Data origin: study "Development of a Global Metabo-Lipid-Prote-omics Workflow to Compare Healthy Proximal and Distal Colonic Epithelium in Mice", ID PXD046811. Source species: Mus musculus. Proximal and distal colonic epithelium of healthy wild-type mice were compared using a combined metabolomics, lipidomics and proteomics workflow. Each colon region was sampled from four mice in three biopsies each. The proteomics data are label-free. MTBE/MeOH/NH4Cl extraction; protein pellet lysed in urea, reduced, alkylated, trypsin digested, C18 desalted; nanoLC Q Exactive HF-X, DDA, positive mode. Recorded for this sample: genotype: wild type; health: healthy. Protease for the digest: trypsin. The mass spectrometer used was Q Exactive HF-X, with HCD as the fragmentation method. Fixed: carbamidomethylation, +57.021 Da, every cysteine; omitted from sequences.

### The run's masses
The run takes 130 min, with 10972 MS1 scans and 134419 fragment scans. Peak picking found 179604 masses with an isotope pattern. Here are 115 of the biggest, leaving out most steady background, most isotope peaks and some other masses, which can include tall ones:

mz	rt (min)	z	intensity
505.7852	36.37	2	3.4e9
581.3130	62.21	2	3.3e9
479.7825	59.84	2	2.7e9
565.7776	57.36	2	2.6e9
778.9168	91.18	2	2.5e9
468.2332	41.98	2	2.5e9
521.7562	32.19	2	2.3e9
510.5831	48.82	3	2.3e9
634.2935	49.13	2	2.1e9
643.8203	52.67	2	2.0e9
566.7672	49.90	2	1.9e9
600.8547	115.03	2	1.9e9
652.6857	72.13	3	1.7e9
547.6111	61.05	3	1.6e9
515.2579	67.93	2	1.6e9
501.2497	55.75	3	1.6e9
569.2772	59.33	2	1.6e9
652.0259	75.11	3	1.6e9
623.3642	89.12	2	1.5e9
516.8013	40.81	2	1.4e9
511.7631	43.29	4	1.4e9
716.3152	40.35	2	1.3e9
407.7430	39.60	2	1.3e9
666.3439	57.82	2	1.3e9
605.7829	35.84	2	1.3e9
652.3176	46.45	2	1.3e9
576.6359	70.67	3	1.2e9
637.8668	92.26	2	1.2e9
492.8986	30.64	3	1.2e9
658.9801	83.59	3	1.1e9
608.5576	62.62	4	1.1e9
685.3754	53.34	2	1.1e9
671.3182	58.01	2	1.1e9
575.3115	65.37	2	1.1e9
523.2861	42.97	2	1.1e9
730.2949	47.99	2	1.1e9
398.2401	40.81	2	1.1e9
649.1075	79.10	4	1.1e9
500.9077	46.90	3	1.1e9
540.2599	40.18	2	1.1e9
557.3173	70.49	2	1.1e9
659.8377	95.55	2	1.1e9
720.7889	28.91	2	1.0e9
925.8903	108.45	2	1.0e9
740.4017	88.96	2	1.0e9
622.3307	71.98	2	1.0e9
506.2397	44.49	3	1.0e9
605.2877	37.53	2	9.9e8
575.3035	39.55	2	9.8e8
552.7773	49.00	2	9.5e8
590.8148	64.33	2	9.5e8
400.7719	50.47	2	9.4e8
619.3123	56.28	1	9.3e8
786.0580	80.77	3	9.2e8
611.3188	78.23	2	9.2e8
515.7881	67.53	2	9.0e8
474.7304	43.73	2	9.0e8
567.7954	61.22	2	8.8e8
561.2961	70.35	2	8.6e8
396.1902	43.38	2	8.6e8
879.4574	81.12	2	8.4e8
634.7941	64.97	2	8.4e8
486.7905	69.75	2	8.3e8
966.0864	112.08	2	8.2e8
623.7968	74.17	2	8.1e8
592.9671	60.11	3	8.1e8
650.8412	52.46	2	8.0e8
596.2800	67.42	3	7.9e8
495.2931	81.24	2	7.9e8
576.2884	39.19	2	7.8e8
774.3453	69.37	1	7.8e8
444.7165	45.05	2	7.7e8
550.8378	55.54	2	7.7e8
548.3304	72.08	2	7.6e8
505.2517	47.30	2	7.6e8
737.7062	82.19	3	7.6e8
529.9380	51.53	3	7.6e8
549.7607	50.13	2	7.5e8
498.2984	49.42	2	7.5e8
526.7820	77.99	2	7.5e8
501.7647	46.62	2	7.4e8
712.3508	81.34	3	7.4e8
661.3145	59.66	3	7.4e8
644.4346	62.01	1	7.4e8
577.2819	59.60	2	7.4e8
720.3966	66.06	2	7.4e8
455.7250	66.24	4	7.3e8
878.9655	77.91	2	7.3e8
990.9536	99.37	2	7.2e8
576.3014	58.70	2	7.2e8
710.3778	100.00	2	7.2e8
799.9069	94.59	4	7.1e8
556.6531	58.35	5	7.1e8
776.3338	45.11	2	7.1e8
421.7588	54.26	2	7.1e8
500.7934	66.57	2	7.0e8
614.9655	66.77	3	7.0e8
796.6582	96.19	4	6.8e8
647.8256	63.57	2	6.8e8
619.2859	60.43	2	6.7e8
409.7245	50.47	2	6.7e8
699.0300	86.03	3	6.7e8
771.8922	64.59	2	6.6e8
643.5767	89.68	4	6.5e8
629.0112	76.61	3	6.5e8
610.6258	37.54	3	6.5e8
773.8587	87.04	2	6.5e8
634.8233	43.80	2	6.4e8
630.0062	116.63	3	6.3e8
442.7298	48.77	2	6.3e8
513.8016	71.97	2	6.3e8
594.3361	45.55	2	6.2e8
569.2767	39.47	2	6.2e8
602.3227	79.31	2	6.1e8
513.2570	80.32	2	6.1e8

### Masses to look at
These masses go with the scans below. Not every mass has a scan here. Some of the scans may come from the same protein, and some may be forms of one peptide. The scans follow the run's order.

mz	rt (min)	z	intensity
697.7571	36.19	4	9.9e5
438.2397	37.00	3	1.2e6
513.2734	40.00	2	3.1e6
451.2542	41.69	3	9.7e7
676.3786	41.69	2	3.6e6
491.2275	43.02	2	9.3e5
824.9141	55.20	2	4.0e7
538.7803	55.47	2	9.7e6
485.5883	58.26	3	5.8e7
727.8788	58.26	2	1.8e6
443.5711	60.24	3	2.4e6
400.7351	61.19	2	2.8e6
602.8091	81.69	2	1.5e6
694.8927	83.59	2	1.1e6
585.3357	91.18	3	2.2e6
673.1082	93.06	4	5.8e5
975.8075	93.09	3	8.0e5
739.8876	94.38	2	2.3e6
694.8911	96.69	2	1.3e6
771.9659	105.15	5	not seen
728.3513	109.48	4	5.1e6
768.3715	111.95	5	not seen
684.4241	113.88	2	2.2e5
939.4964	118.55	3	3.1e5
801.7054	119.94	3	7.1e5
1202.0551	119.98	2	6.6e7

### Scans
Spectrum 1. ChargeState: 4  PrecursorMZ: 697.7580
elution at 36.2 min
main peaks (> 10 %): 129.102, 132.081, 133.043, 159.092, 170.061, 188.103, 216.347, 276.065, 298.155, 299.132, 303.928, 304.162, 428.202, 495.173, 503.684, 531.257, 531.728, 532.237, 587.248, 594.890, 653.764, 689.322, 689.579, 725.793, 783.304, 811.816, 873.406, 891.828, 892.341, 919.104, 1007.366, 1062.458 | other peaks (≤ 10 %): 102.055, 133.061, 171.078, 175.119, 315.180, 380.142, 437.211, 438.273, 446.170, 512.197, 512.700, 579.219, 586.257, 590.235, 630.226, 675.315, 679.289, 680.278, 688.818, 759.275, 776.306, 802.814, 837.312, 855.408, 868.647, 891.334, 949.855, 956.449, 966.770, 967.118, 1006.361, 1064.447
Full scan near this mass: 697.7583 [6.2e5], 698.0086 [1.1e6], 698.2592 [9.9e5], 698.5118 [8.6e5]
Matches: {"WKCDGEDDCGDGSDEPKEECDER": 0.99}
Assigned peaks:
175.119  y1
304.162  y2
579.219  y4
837.312  y6
1062.458  y8
531.728  y8²⁺
653.764  y10²⁺
725.793  y12²⁺
783.304  y13²⁺
811.816  y14²⁺
891.828  y15²⁺
594.890  y15³⁺
315.180  b2
590.235  b4
776.306  b6
891.334  b7
446.170  b7²⁺
1006.361  b8
503.684  b8²⁺
587.248  y9-H2O²⁺
802.814  y14-H2O²⁺
298.155  b2-NH3
630.226  b5-NH3
759.275  b6-NH3
380.142  b6-NH3²⁺
495.173  b8-NH3²⁺
276.065  int(CD)
102.055  imm. E
133.043  imm. C(cam)
159.092  imm. W
1007.366  b8 iso1

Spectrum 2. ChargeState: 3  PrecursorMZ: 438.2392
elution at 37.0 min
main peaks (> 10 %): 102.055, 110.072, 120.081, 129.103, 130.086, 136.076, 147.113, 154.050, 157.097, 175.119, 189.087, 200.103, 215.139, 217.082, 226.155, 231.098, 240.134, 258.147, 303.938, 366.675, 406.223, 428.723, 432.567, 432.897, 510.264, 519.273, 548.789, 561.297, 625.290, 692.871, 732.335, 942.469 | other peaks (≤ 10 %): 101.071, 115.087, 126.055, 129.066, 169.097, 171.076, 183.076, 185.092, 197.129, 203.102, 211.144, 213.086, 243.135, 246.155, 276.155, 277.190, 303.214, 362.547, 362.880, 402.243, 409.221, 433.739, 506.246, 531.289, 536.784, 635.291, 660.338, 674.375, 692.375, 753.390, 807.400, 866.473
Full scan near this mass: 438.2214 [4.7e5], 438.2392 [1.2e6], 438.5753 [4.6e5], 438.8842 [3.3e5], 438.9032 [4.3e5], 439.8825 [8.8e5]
Matches: {"LEKPLPETEEK": 0.99}
Assigned peaks:
147.113  y1
276.155  y2
203.102  y3²⁺
506.246  y4
635.291  y5
732.335  y6
366.675  y6²⁺
942.469  y8
243.135  b2
519.273  b9²⁺
129.103  y1-H2O
130.086  y1-NH3
258.147  y2-H2O
215.139  a2
432.567  precursor-NH3³⁺
102.055  imm. E

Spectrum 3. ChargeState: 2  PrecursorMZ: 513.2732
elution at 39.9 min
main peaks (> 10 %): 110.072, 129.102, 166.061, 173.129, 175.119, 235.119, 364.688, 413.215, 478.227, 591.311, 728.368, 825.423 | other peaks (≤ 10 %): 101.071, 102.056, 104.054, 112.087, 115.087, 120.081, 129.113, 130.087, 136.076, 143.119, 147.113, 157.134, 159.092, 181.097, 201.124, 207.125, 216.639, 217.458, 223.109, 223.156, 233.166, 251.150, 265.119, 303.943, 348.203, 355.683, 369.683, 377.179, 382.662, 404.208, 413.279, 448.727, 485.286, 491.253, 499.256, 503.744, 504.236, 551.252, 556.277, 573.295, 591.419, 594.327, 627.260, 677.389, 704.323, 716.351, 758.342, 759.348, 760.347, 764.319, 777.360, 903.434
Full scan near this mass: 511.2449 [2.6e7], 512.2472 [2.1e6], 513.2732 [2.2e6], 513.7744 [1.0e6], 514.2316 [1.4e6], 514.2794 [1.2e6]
Matches: {"SIPHITSDR": 0.99}
Assigned peaks:
175.119  y1
377.179  y3
478.227  y4
591.311  y5
728.368  y6
364.688  y6²⁺
825.423  y7
413.215  y7²⁺
201.124  b2
573.295  y5-H2O
355.683  y6-H2O²⁺
404.208  y7-H2O²⁺
173.129  a2
207.125  int(PH-CO)
223.156  int(HI-CO)
235.119  int(PH)
251.150  int(HI)
348.203  int(IPH)
110.072  imm. H
112.087  imm. R-NH3
129.113  imm. R

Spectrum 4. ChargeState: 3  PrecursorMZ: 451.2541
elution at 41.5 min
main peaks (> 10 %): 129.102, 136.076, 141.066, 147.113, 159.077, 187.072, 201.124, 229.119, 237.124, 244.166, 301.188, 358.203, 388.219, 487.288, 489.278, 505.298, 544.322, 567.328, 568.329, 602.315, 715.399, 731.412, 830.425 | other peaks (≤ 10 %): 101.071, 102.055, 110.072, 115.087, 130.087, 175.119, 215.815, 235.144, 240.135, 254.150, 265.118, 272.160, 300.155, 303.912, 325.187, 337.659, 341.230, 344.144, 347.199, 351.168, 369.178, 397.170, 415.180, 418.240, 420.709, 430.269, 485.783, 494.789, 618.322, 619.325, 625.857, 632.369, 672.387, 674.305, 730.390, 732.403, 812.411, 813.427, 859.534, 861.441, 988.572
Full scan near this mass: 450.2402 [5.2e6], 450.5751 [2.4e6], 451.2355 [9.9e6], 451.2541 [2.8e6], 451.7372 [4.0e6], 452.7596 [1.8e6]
Matches: {"TYVEKVDELKK": 0.99}
Assigned peaks:
147.113  y1
632.369  y5
859.534  y7
430.269  y7²⁺
988.572  y8
494.789  y8²⁺
544.322  y9²⁺
625.857  y10²⁺
265.118  b2
129.102  y1-H2O
130.087  y1-NH3
485.783  y8-H2O²⁺
237.124  a2
102.055  imm. E
136.076  imm. Y
Looks chimeric with: RLAPEYEAAATR (3+, m/z 449.91): y1 175.119, b3 341.230, y4 418.240, y5 489.278, b5 567.328, y6 618.322, b6 730.390

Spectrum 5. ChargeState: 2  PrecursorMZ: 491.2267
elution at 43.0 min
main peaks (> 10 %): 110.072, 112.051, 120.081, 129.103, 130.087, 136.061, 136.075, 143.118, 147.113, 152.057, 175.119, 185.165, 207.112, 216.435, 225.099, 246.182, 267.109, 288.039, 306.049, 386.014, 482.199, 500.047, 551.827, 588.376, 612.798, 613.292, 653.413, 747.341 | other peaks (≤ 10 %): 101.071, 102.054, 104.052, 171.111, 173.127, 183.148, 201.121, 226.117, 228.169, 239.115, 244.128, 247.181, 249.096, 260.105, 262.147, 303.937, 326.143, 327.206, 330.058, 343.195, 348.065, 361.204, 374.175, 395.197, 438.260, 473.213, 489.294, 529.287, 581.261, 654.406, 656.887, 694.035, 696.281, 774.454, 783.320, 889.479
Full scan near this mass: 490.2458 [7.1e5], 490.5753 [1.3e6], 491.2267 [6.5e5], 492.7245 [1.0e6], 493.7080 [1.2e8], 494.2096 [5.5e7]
Matches: no peptide assigned

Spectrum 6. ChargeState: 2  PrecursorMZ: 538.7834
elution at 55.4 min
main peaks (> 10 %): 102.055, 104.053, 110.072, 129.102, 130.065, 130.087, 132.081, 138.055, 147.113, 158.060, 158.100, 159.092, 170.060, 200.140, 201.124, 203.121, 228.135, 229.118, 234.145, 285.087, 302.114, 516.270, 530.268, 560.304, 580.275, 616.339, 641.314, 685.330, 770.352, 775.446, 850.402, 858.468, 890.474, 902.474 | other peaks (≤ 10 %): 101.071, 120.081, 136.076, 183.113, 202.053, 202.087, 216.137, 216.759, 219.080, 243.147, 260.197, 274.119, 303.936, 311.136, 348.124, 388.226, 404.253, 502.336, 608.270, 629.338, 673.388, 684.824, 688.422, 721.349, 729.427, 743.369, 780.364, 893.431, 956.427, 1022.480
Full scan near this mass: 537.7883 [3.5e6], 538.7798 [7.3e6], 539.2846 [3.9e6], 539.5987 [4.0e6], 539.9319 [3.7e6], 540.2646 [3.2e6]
Matches: {"WDSWNKLK": 0.90}
Assigned peaks:
147.113  y1
260.197  y2
502.336  y4
775.446  y6
388.226  y6²⁺
890.474  y7
302.114  b2
129.102  y1-H2O
130.087  y1-NH3
274.119  a2
530.268  precursor-NH3²⁺
159.092  imm. W

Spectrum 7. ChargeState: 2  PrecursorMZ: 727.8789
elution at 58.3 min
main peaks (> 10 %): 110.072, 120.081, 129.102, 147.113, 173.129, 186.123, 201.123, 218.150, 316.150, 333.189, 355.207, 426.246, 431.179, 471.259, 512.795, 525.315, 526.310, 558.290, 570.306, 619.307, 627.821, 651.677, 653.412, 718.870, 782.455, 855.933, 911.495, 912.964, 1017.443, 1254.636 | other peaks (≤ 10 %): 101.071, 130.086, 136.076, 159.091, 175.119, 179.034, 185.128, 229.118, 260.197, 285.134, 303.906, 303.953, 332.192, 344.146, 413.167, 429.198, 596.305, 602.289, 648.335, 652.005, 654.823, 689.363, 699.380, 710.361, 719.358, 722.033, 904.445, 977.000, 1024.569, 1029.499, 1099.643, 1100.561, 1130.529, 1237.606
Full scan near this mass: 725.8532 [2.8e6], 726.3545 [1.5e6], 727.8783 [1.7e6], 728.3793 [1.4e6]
Matches: {"SIDDLEEKVAHAK": 0.99}
Assigned peaks:
147.113  y1
218.150  y2
355.207  y3
426.246  y4
525.315  y5
653.412  y6
782.455  y7
911.495  y8
1024.569  y9
512.795  y9²⁺
570.306  y10²⁺
1254.636  y11
627.821  y11²⁺
201.123  b2
316.150  b3
431.179  b4
1029.499  b9
1100.561  b10
1237.606  b11
619.307  b11²⁺
654.823  b12²⁺
129.102  y1-H2O
130.086  y1-NH3
413.167  b4-H2O
173.129  a2
718.870  precursor-H2O²⁺
719.358  precursor-NH3²⁺
344.146  int(IDD)
110.072  imm. H
Looks chimeric with: DLKNPDRVLIGGDETPEGQK (3+, m/z 727.71): b2 229.118, y3 332.192, b4 471.259, y5 558.290, y10 1017.443, y11 1130.529

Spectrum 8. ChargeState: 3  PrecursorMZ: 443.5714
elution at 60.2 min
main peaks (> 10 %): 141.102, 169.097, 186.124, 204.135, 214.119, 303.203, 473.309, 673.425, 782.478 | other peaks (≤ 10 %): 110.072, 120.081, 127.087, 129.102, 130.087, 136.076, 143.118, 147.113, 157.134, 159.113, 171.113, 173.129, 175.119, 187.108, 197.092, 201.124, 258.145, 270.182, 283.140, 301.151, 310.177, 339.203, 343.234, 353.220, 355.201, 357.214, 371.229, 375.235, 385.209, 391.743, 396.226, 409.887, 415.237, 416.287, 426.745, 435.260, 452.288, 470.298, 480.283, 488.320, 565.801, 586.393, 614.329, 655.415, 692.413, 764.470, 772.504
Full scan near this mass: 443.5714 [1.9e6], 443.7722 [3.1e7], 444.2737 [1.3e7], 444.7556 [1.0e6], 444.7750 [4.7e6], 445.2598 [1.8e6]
Matches: {"TPSVDHGFLVTR": 0.90}
Assigned peaks:
175.119  y1
375.235  y3
488.320  y4
692.413  y6
415.237  y7²⁺
565.801  y10²⁺
614.329  y11²⁺
409.887  y11³⁺
385.209  b4
171.113  a2
258.145  a3
357.214  a4
110.072  imm. H
120.081  imm. F

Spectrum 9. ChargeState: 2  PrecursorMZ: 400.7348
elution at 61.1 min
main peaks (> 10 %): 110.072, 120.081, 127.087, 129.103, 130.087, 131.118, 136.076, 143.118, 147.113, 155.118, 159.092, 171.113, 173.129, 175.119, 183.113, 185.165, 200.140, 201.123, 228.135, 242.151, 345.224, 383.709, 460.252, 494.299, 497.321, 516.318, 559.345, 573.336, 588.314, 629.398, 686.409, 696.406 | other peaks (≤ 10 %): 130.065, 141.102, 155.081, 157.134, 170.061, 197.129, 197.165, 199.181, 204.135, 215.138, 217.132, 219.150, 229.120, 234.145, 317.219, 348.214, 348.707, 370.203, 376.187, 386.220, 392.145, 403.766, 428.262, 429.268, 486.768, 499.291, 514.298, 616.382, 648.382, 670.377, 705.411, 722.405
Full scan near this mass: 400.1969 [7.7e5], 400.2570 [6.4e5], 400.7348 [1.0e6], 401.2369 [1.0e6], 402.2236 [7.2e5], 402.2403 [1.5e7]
Matches: unidentified

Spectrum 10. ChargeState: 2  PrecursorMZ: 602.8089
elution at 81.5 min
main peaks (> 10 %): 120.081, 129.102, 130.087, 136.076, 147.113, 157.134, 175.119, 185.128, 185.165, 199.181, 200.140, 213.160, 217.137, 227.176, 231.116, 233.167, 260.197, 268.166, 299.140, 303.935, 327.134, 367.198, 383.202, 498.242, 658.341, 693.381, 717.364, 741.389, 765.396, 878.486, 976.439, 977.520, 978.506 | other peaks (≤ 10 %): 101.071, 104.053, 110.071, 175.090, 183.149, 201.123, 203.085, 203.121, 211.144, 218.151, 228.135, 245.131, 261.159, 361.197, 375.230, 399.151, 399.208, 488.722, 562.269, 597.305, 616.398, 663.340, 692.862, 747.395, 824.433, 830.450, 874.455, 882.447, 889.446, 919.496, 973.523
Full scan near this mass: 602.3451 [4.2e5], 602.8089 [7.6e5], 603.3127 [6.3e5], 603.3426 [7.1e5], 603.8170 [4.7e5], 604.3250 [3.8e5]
Matches: {"YYIPAVMYGK": 0.99}
Assigned peaks:
147.113  y1
367.198  y3
498.242  y4
597.305  y5
765.396  y7
383.202  y7²⁺
878.486  y8
327.134  b2
129.102  y1-H2O
130.087  y1-NH3
299.140  a2
268.166  int(PAV)
399.208  int(PAVM)
562.269  int(PAVMY)
104.053  imm. M
136.076  imm. Y

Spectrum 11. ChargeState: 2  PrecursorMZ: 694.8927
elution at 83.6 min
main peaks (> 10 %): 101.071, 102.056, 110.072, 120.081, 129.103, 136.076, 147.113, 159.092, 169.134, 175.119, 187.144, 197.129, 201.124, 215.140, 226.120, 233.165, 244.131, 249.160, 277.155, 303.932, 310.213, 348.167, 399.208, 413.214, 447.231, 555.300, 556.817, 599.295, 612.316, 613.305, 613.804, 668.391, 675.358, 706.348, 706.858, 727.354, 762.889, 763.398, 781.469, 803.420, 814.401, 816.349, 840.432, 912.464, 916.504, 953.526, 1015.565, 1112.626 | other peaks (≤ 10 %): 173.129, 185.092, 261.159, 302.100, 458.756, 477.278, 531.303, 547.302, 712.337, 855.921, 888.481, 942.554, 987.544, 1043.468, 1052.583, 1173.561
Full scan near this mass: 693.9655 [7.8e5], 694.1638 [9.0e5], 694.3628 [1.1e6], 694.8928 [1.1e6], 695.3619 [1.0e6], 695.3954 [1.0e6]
Matches: {"LYPVLQQCLVR": 0.99}
Assigned peaks:
175.119  y1
547.302  y4
675.358  y5
803.420  y6
916.504  y7
458.756  y7²⁺
1015.565  y8
1112.626  y9
556.817  y9²⁺
277.155  b2
249.160  a2
310.213  int(PVL)
101.071  imm. Q
136.076  imm. Y

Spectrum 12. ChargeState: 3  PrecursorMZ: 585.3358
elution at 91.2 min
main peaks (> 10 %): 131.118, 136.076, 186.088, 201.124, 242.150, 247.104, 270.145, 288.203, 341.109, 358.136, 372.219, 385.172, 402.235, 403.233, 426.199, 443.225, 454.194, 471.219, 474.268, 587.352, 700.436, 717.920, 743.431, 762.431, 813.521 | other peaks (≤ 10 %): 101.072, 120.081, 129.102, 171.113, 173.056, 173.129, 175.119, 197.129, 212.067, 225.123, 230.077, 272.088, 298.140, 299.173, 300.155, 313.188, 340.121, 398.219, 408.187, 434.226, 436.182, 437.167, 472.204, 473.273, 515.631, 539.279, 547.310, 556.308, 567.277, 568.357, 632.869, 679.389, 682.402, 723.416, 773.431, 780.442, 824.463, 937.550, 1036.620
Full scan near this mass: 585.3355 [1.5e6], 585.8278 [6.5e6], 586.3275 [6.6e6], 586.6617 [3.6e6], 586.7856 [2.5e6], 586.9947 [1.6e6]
Matches: {"VAPAKVTRAQIEDSLR": 0.40, "other": 0.60}
Assigned peaks:
175.119  y1
288.203  y2
171.113  b2
568.357  b11²⁺
632.869  b12²⁺
101.072  imm. Q
Looks chimeric with: IHFPLATYAPVISAEK (3+, m/z 586.33): b3 398.219, y4 434.226, y5 547.310, b6 679.389, y7 743.431, b7 780.442

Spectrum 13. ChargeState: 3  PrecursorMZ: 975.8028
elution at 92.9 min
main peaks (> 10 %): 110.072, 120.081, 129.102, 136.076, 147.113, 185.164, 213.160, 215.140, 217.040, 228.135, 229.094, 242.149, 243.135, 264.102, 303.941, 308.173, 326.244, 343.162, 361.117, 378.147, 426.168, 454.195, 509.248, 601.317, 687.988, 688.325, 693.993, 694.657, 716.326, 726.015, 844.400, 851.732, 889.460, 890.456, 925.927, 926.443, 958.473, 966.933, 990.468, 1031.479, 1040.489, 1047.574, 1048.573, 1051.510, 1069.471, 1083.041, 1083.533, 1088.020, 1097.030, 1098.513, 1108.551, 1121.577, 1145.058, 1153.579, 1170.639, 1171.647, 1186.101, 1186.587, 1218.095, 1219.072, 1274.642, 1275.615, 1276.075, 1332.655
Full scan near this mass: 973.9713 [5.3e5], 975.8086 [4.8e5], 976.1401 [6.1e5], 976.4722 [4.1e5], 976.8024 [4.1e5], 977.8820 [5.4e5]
Matches: {"VAHAKEENLSMHQM[+15.9949]LDQTLLELNNM": 0.50, "VAHAKEENLSM[+15.9949]HQMLDQTLLELNNM": 0.40}
Same sequence; the site is what is uncertain.
Assigned peaks for the leading candidate:
264.102  y2
378.147  y3
308.173  b3
925.927  b16²⁺
1040.489  b18²⁺
1097.030  b19²⁺
1153.579  b20²⁺
1218.095  b21²⁺
1274.642  b22²⁺
361.117  y3-NH3
716.326  y6-NH3
1031.479  b18-H2O²⁺
1088.020  b19-H2O²⁺
1145.058  b20-NH3²⁺
110.072  imm. H

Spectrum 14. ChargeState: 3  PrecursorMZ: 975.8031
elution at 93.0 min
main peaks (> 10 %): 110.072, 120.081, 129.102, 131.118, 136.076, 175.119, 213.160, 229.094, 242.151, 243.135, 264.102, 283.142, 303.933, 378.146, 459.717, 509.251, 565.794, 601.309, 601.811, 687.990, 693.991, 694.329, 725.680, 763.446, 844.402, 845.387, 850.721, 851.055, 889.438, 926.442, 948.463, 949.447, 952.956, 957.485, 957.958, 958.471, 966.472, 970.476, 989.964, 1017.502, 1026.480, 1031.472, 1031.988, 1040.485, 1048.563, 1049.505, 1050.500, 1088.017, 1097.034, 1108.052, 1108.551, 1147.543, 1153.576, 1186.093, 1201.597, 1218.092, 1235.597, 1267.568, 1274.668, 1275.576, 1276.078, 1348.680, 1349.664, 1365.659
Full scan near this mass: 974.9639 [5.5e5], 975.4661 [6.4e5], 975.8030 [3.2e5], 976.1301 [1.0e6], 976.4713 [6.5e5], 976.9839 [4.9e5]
Matches: {"VAHAKEENLSMHQM[+15.9949]LDQTLLELNNM": 0.50, "VAHAKEENLSM[+15.9949]HQMLDQTLLELNNM": 0.40}
Same sequence; the site is what is uncertain.
Assigned peaks for the leading candidate:
264.102  y2
378.146  y3
989.964  b17²⁺
1040.485  b18²⁺
1097.034  b19²⁺
1153.576  b20²⁺
1218.092  b21²⁺
1088.017  b19-H2O²⁺
110.072  imm. H

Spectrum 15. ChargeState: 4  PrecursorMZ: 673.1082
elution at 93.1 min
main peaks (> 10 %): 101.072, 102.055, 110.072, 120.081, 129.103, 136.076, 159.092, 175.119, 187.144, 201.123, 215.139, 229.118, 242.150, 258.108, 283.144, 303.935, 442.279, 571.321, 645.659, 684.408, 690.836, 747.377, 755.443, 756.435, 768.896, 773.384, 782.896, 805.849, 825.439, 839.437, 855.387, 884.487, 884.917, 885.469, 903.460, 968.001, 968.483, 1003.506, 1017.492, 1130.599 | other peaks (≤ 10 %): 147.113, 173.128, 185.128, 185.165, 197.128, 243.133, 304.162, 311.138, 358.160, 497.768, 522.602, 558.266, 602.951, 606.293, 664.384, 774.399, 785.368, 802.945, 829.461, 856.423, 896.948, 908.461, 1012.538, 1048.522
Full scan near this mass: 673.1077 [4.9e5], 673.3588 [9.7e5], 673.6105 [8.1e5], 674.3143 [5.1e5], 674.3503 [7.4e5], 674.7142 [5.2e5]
Matches: {"RAPQGGGGEDRELGLALQEALEPAVR": 0.90}
Assigned peaks:
175.119  y1
442.279  y4
571.321  y5
684.408  y6
755.443  y7
884.487  y8
1012.538  y9
690.836  b14²⁺
747.377  b15²⁺
782.896  b16²⁺
839.437  b17²⁺
903.460  b18²⁺
645.659  b19³⁺
1003.506  b20²⁺
497.768  y9-H2O²⁺
185.128  int(LA)
215.139  int(EL-CO)
242.150  int(LQ)
243.133  int(EL)
258.108  int(QE)
101.072  imm. Q
102.055  imm. E

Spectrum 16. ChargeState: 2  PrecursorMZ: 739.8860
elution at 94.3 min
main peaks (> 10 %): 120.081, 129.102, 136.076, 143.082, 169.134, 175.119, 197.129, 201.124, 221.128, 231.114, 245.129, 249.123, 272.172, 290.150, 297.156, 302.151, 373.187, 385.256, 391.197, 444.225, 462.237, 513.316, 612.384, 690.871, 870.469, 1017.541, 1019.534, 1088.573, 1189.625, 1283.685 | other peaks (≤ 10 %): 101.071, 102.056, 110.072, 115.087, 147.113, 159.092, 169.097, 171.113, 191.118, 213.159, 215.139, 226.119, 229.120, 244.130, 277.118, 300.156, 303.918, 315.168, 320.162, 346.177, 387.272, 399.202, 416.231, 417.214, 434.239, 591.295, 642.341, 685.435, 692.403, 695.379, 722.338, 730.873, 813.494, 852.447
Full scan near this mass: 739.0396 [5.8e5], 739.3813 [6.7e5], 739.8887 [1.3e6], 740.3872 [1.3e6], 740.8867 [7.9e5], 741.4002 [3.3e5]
Matches: {"AAFTAFEEVQLPR": 0.99}
Assigned peaks:
175.119  y1
272.172  y2
385.256  y3
513.316  y4
612.384  y5
870.469  y7
1017.541  y8
1088.573  y9
1189.625  y10
143.082  b2
290.150  b3
391.197  b4
462.237  b5
373.187  b4-H2O
444.225  b5-H2O
591.295  b6-H2O
115.087  a2
434.239  a5
201.124  int(EV-CO)
221.128  int(FT-CO)
229.120  int(EV)
231.114  int(FT-H2O)
249.123  int(FT)
277.118  int(FE)
302.151  int(AFT-H2O)
320.162  int(AFT)
101.071  imm. Q
102.056  imm. E
120.081  imm. F

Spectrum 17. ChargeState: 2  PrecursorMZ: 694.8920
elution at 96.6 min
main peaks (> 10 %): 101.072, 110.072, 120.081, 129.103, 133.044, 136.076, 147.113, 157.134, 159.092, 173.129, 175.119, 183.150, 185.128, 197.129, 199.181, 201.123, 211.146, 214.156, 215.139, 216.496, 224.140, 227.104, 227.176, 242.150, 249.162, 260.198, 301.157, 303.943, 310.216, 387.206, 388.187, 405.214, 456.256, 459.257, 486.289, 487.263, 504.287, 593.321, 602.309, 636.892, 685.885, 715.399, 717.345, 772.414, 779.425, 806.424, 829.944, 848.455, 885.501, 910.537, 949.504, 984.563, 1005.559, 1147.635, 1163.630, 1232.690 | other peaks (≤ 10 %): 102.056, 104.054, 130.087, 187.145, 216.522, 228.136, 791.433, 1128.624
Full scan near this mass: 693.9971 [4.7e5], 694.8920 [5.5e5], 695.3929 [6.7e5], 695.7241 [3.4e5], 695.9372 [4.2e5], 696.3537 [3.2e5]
Matches: {"QLYVLGLPAMQR": 0.99}
Assigned peaks:
175.119  y1
602.309  y5
715.399  y6
772.414  y7
885.501  y8
984.563  y9
1147.635  y10
242.150  b2
405.214  b3
504.287  b4
224.140  b2-H2O
387.206  b3-H2O
388.187  b3-NH3
487.263  b4-NH3
101.072  a1
214.156  a2
685.885  precursor-H2O²⁺
183.150  int(LP-CO)
211.146  int(LP)
104.054  imm. M
136.076  imm. Y

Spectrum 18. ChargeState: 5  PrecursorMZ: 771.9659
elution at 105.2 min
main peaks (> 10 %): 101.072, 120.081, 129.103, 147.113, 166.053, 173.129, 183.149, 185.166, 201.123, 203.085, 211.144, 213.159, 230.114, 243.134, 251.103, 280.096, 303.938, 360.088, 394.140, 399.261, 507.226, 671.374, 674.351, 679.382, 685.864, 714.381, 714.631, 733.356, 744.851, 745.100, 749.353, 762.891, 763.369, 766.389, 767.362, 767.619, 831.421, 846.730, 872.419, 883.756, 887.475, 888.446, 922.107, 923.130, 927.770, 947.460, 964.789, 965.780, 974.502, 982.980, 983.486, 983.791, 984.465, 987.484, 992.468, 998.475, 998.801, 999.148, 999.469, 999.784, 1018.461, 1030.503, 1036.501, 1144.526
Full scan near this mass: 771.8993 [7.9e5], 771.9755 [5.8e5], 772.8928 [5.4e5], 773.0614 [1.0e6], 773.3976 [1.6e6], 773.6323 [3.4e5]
Matches: {"SIDDLEEKVAHAKEEN[+0.9840]LSMHQMLDQTLLELNNM[+15.9949]": 0.40, "SIDDLEEKVAHAKEENLSMHQMLDQ[+0.9840]TLLELNNM[+15.9949]": 0.05, "other": 0.55}
Same sequence; the site is what is uncertain.
Assigned peaks for the leading candidate:
166.053  y1
280.096  y2
394.140  y3
507.226  y4
749.353  y6
201.123  b2
998.801  b26³⁺
1036.501  b27³⁺
173.129  a2
101.072  imm. Q

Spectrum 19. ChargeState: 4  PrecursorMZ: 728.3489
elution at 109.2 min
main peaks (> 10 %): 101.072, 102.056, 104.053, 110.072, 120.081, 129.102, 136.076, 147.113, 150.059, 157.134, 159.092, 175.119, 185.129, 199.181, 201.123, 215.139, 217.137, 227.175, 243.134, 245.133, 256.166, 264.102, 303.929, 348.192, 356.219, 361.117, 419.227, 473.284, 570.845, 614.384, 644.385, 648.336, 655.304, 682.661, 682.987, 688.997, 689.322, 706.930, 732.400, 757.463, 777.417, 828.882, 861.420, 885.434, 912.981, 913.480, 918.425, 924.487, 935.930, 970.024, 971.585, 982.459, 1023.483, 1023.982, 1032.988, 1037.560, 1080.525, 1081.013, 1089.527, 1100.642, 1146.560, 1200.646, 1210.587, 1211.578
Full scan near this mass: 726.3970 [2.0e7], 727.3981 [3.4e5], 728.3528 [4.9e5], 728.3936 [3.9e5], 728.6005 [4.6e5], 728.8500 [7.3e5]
Matches: {"VAHAKEEN[+0.9840]LSMHQMLDQTLLELNNM": 0.70, "other": 0.30}
Assigned peaks:
150.059  y1
264.102  y2
1080.525  b10
1211.578  b11
918.425  b16²⁺
982.459  b17²⁺
655.304  b17³⁺
1032.988  b18²⁺
688.997  b18³⁺
1089.527  b19²⁺
1210.587  b21²⁺
361.117  y3-NH3
1023.982  b18-H2O²⁺
1081.013  b19-NH3²⁺
356.219  int(LLE)
101.072  imm. Q
102.056  imm. E
104.053  imm. M
110.072  imm. H

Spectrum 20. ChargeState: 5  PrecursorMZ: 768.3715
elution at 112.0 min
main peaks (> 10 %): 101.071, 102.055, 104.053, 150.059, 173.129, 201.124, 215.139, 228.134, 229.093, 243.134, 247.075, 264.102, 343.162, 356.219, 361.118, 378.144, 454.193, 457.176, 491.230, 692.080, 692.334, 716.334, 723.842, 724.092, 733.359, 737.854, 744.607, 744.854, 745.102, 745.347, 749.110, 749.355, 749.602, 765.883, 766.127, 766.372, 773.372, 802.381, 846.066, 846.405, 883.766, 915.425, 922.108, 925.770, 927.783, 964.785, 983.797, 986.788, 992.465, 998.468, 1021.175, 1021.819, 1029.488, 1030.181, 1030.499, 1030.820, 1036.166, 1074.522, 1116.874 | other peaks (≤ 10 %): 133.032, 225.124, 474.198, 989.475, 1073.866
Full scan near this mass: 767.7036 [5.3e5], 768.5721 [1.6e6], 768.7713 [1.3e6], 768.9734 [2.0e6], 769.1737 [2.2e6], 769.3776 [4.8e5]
Matches: no confident match

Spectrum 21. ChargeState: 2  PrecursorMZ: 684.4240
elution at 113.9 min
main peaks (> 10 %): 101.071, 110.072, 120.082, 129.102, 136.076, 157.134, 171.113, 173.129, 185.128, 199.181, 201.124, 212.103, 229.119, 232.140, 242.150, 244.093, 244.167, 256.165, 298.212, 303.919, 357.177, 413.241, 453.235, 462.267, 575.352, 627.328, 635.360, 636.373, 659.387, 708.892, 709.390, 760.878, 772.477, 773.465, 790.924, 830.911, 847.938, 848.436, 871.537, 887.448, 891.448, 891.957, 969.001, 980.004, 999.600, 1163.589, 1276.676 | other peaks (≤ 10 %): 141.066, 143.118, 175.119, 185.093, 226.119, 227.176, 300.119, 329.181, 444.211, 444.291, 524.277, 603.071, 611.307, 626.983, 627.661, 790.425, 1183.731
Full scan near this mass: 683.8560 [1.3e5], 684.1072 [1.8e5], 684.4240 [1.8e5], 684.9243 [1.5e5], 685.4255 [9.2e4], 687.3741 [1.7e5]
Matches: {"ALALQVLSQIVGR": 0.99}
Assigned peaks:
175.119  y1
232.140  y2
444.291  y4
659.387  y6
772.477  y7
871.537  y8
999.600  y9
1183.731  y11
185.128  b2
256.165  b3
157.134  a2
298.212  int(LAL)
329.181  int(LSQ)
101.071  imm. Q

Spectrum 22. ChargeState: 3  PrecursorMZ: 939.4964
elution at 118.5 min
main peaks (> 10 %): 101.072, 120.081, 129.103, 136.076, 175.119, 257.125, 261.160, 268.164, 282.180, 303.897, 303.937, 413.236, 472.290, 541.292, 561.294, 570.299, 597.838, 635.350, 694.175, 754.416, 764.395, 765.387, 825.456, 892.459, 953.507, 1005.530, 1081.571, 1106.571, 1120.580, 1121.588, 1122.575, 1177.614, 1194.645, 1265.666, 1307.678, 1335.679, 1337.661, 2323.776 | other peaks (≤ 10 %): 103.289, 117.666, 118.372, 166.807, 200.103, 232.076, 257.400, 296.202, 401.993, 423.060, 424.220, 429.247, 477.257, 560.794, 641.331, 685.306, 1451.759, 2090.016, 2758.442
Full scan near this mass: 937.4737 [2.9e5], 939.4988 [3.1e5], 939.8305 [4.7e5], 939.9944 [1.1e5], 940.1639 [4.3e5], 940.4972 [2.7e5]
Matches: {"GRQLDALAQQIATLCATLQEYPSIR": 0.99}
Assigned peaks:
175.119  y1
472.290  y4
635.350  y5
764.395  y6
892.459  y7
1005.530  y8
1106.571  y9
1177.614  y10
1337.661  y11
570.299  b5
641.331  b6
754.416  b7
825.456  b8
413.236  b8²⁺
953.507  b9
477.257  b9²⁺
1081.571  b10
541.292  b10²⁺
1194.645  b11
597.838  b11²⁺
200.103  int(AQ)
232.076  int(CA)
257.125  int(QQ)
101.072  imm. Q
136.076  imm. Y

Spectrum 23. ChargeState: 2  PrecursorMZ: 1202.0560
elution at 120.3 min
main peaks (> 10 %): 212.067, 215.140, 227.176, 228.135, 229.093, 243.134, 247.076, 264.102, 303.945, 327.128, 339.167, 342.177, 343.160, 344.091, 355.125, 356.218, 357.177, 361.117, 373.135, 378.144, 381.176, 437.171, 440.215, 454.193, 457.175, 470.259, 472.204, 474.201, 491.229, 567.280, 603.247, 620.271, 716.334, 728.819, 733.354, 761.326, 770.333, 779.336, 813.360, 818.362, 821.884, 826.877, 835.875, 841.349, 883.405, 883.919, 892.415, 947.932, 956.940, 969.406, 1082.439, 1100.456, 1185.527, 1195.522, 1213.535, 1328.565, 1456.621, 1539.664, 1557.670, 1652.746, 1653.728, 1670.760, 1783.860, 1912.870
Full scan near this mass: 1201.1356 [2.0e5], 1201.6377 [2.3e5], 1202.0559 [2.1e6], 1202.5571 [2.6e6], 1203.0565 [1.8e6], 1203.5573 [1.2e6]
Matches: {"EENLSMHQMLDQTLLELNNM": 0.99}
Assigned peaks:
264.102  y2
378.144  y3
491.229  y4
620.271  y5
733.354  y6
373.135  b3
841.349  b7
969.406  b8
1100.456  b9
1213.535  b10
1328.565  b11
1456.621  b12
728.819  b12²⁺
1557.670  b13
779.336  b13²⁺
1670.760  b14
835.875  b14²⁺
1783.860  b15
892.415  b15²⁺
1912.870  b16
956.940  b16²⁺
247.076  y2-NH3
361.117  y3-NH3
474.201  y4-NH3
603.247  y5-NH3
716.334  y6-NH3
355.125  b3-H2O
1082.439  b9-H2O
1195.522  b10-H2O
1539.664  b13-H2O
770.333  b13-H2O²⁺
1652.746  b14-H2O
1653.728  b14-NH3
826.877  b14-H2O²⁺
883.405  b15-H2O²⁺
883.919  b15-NH3²⁺
947.932  b16-H2O²⁺
813.360  a7
215.140  int(TL)
227.176  int(LL)
228.135  int(NL)
229.093  int(NN)
243.134  int(LE)
339.167  int(ENL-H2O)
342.177  int(LNN)
356.218  int(LLE)
357.177  int(ENL)
470.259  int(LELN)

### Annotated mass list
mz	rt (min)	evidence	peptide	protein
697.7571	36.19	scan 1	WKCDGEDDCGDGSDEPKEECDER	Lrp1
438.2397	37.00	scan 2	LEKPLPETEEK	Rsf1
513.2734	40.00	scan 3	SIPHITSDR	Crmp1
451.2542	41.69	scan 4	TYVEKVDELKK	Dbi
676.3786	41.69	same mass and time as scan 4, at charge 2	TYVEKVDELKK	Dbi
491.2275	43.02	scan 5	unlabelled	-
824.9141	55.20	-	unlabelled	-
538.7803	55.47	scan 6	WDSWNKLK	Dbi
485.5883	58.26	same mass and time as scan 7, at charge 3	SIDDLEEKVAHAK	Tpm1
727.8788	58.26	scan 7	SIDDLEEKVAHAK	Tpm1
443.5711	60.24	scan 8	TPSVDHGFLVTR	Col4a1
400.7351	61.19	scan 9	unlabelled	-
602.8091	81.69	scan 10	YYIPAVMYGK	B3gnt7
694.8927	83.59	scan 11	LYPVLQQCLVR	Exosc6
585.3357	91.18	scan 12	VAPAKVTRAQIEDSLR (only a guess)	Ccdc124, if the peptide is right
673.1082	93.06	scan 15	RAPQGGGGEDRELGLALQEALEPAVR	Exosc6
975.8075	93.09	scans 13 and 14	VAHAKEENLSMHQM[+15.9949]LDQTLLELNNM (site uncertain)	Tpm1
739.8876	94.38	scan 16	AAFTAFEEVQLPR	Ccdc124
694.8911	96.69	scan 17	QLYVLGLPAMQR	Uba7
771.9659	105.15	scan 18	SIDDLEEKVAHAKEEN[+0.9840]LSMHQMLDQTLLELNNM[+15.9949] (only a guess)	Tpm1, if the peptide is right
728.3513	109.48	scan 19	VAHAKEEN[+0.9840]LSMHQMLDQTLLELNNM (uncertain)	Tpm1, if the peptide is right
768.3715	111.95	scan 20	unlabelled	-
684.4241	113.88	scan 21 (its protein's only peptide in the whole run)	ALALQVLSQIVGR	Rpap1 (rests on one peptide)
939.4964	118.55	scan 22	GRQLDALAQQIATLCATLQEYPSIR	Stxbp2
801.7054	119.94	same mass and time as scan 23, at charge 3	EENLSMHQMLDQTLLELNNM	Tpm1
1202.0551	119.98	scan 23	EENLSMHQMLDQTLLELNNM	Tpm1

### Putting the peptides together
- Scans 4 and 6: 2 peptides of Acyl-CoA-binding protein (Dbi, P31786). These scans cover residues 56-63 and 73-83 of its 87 residues.
- Scans 7, 13, 14 and 23: 3 peptides of Tropomyosin 1, alpha (Tpm1, F8WID5). These scans cover residues 294-326 of its 326 residues. Scans 18 and 19 may belong here too.
- Scans 11 and 15: 2 peptides of Exosome complex component MTR3 (Exosc6, Q8BTW3). These scans cover residues 111-136 and 252-262 of its 273 residues.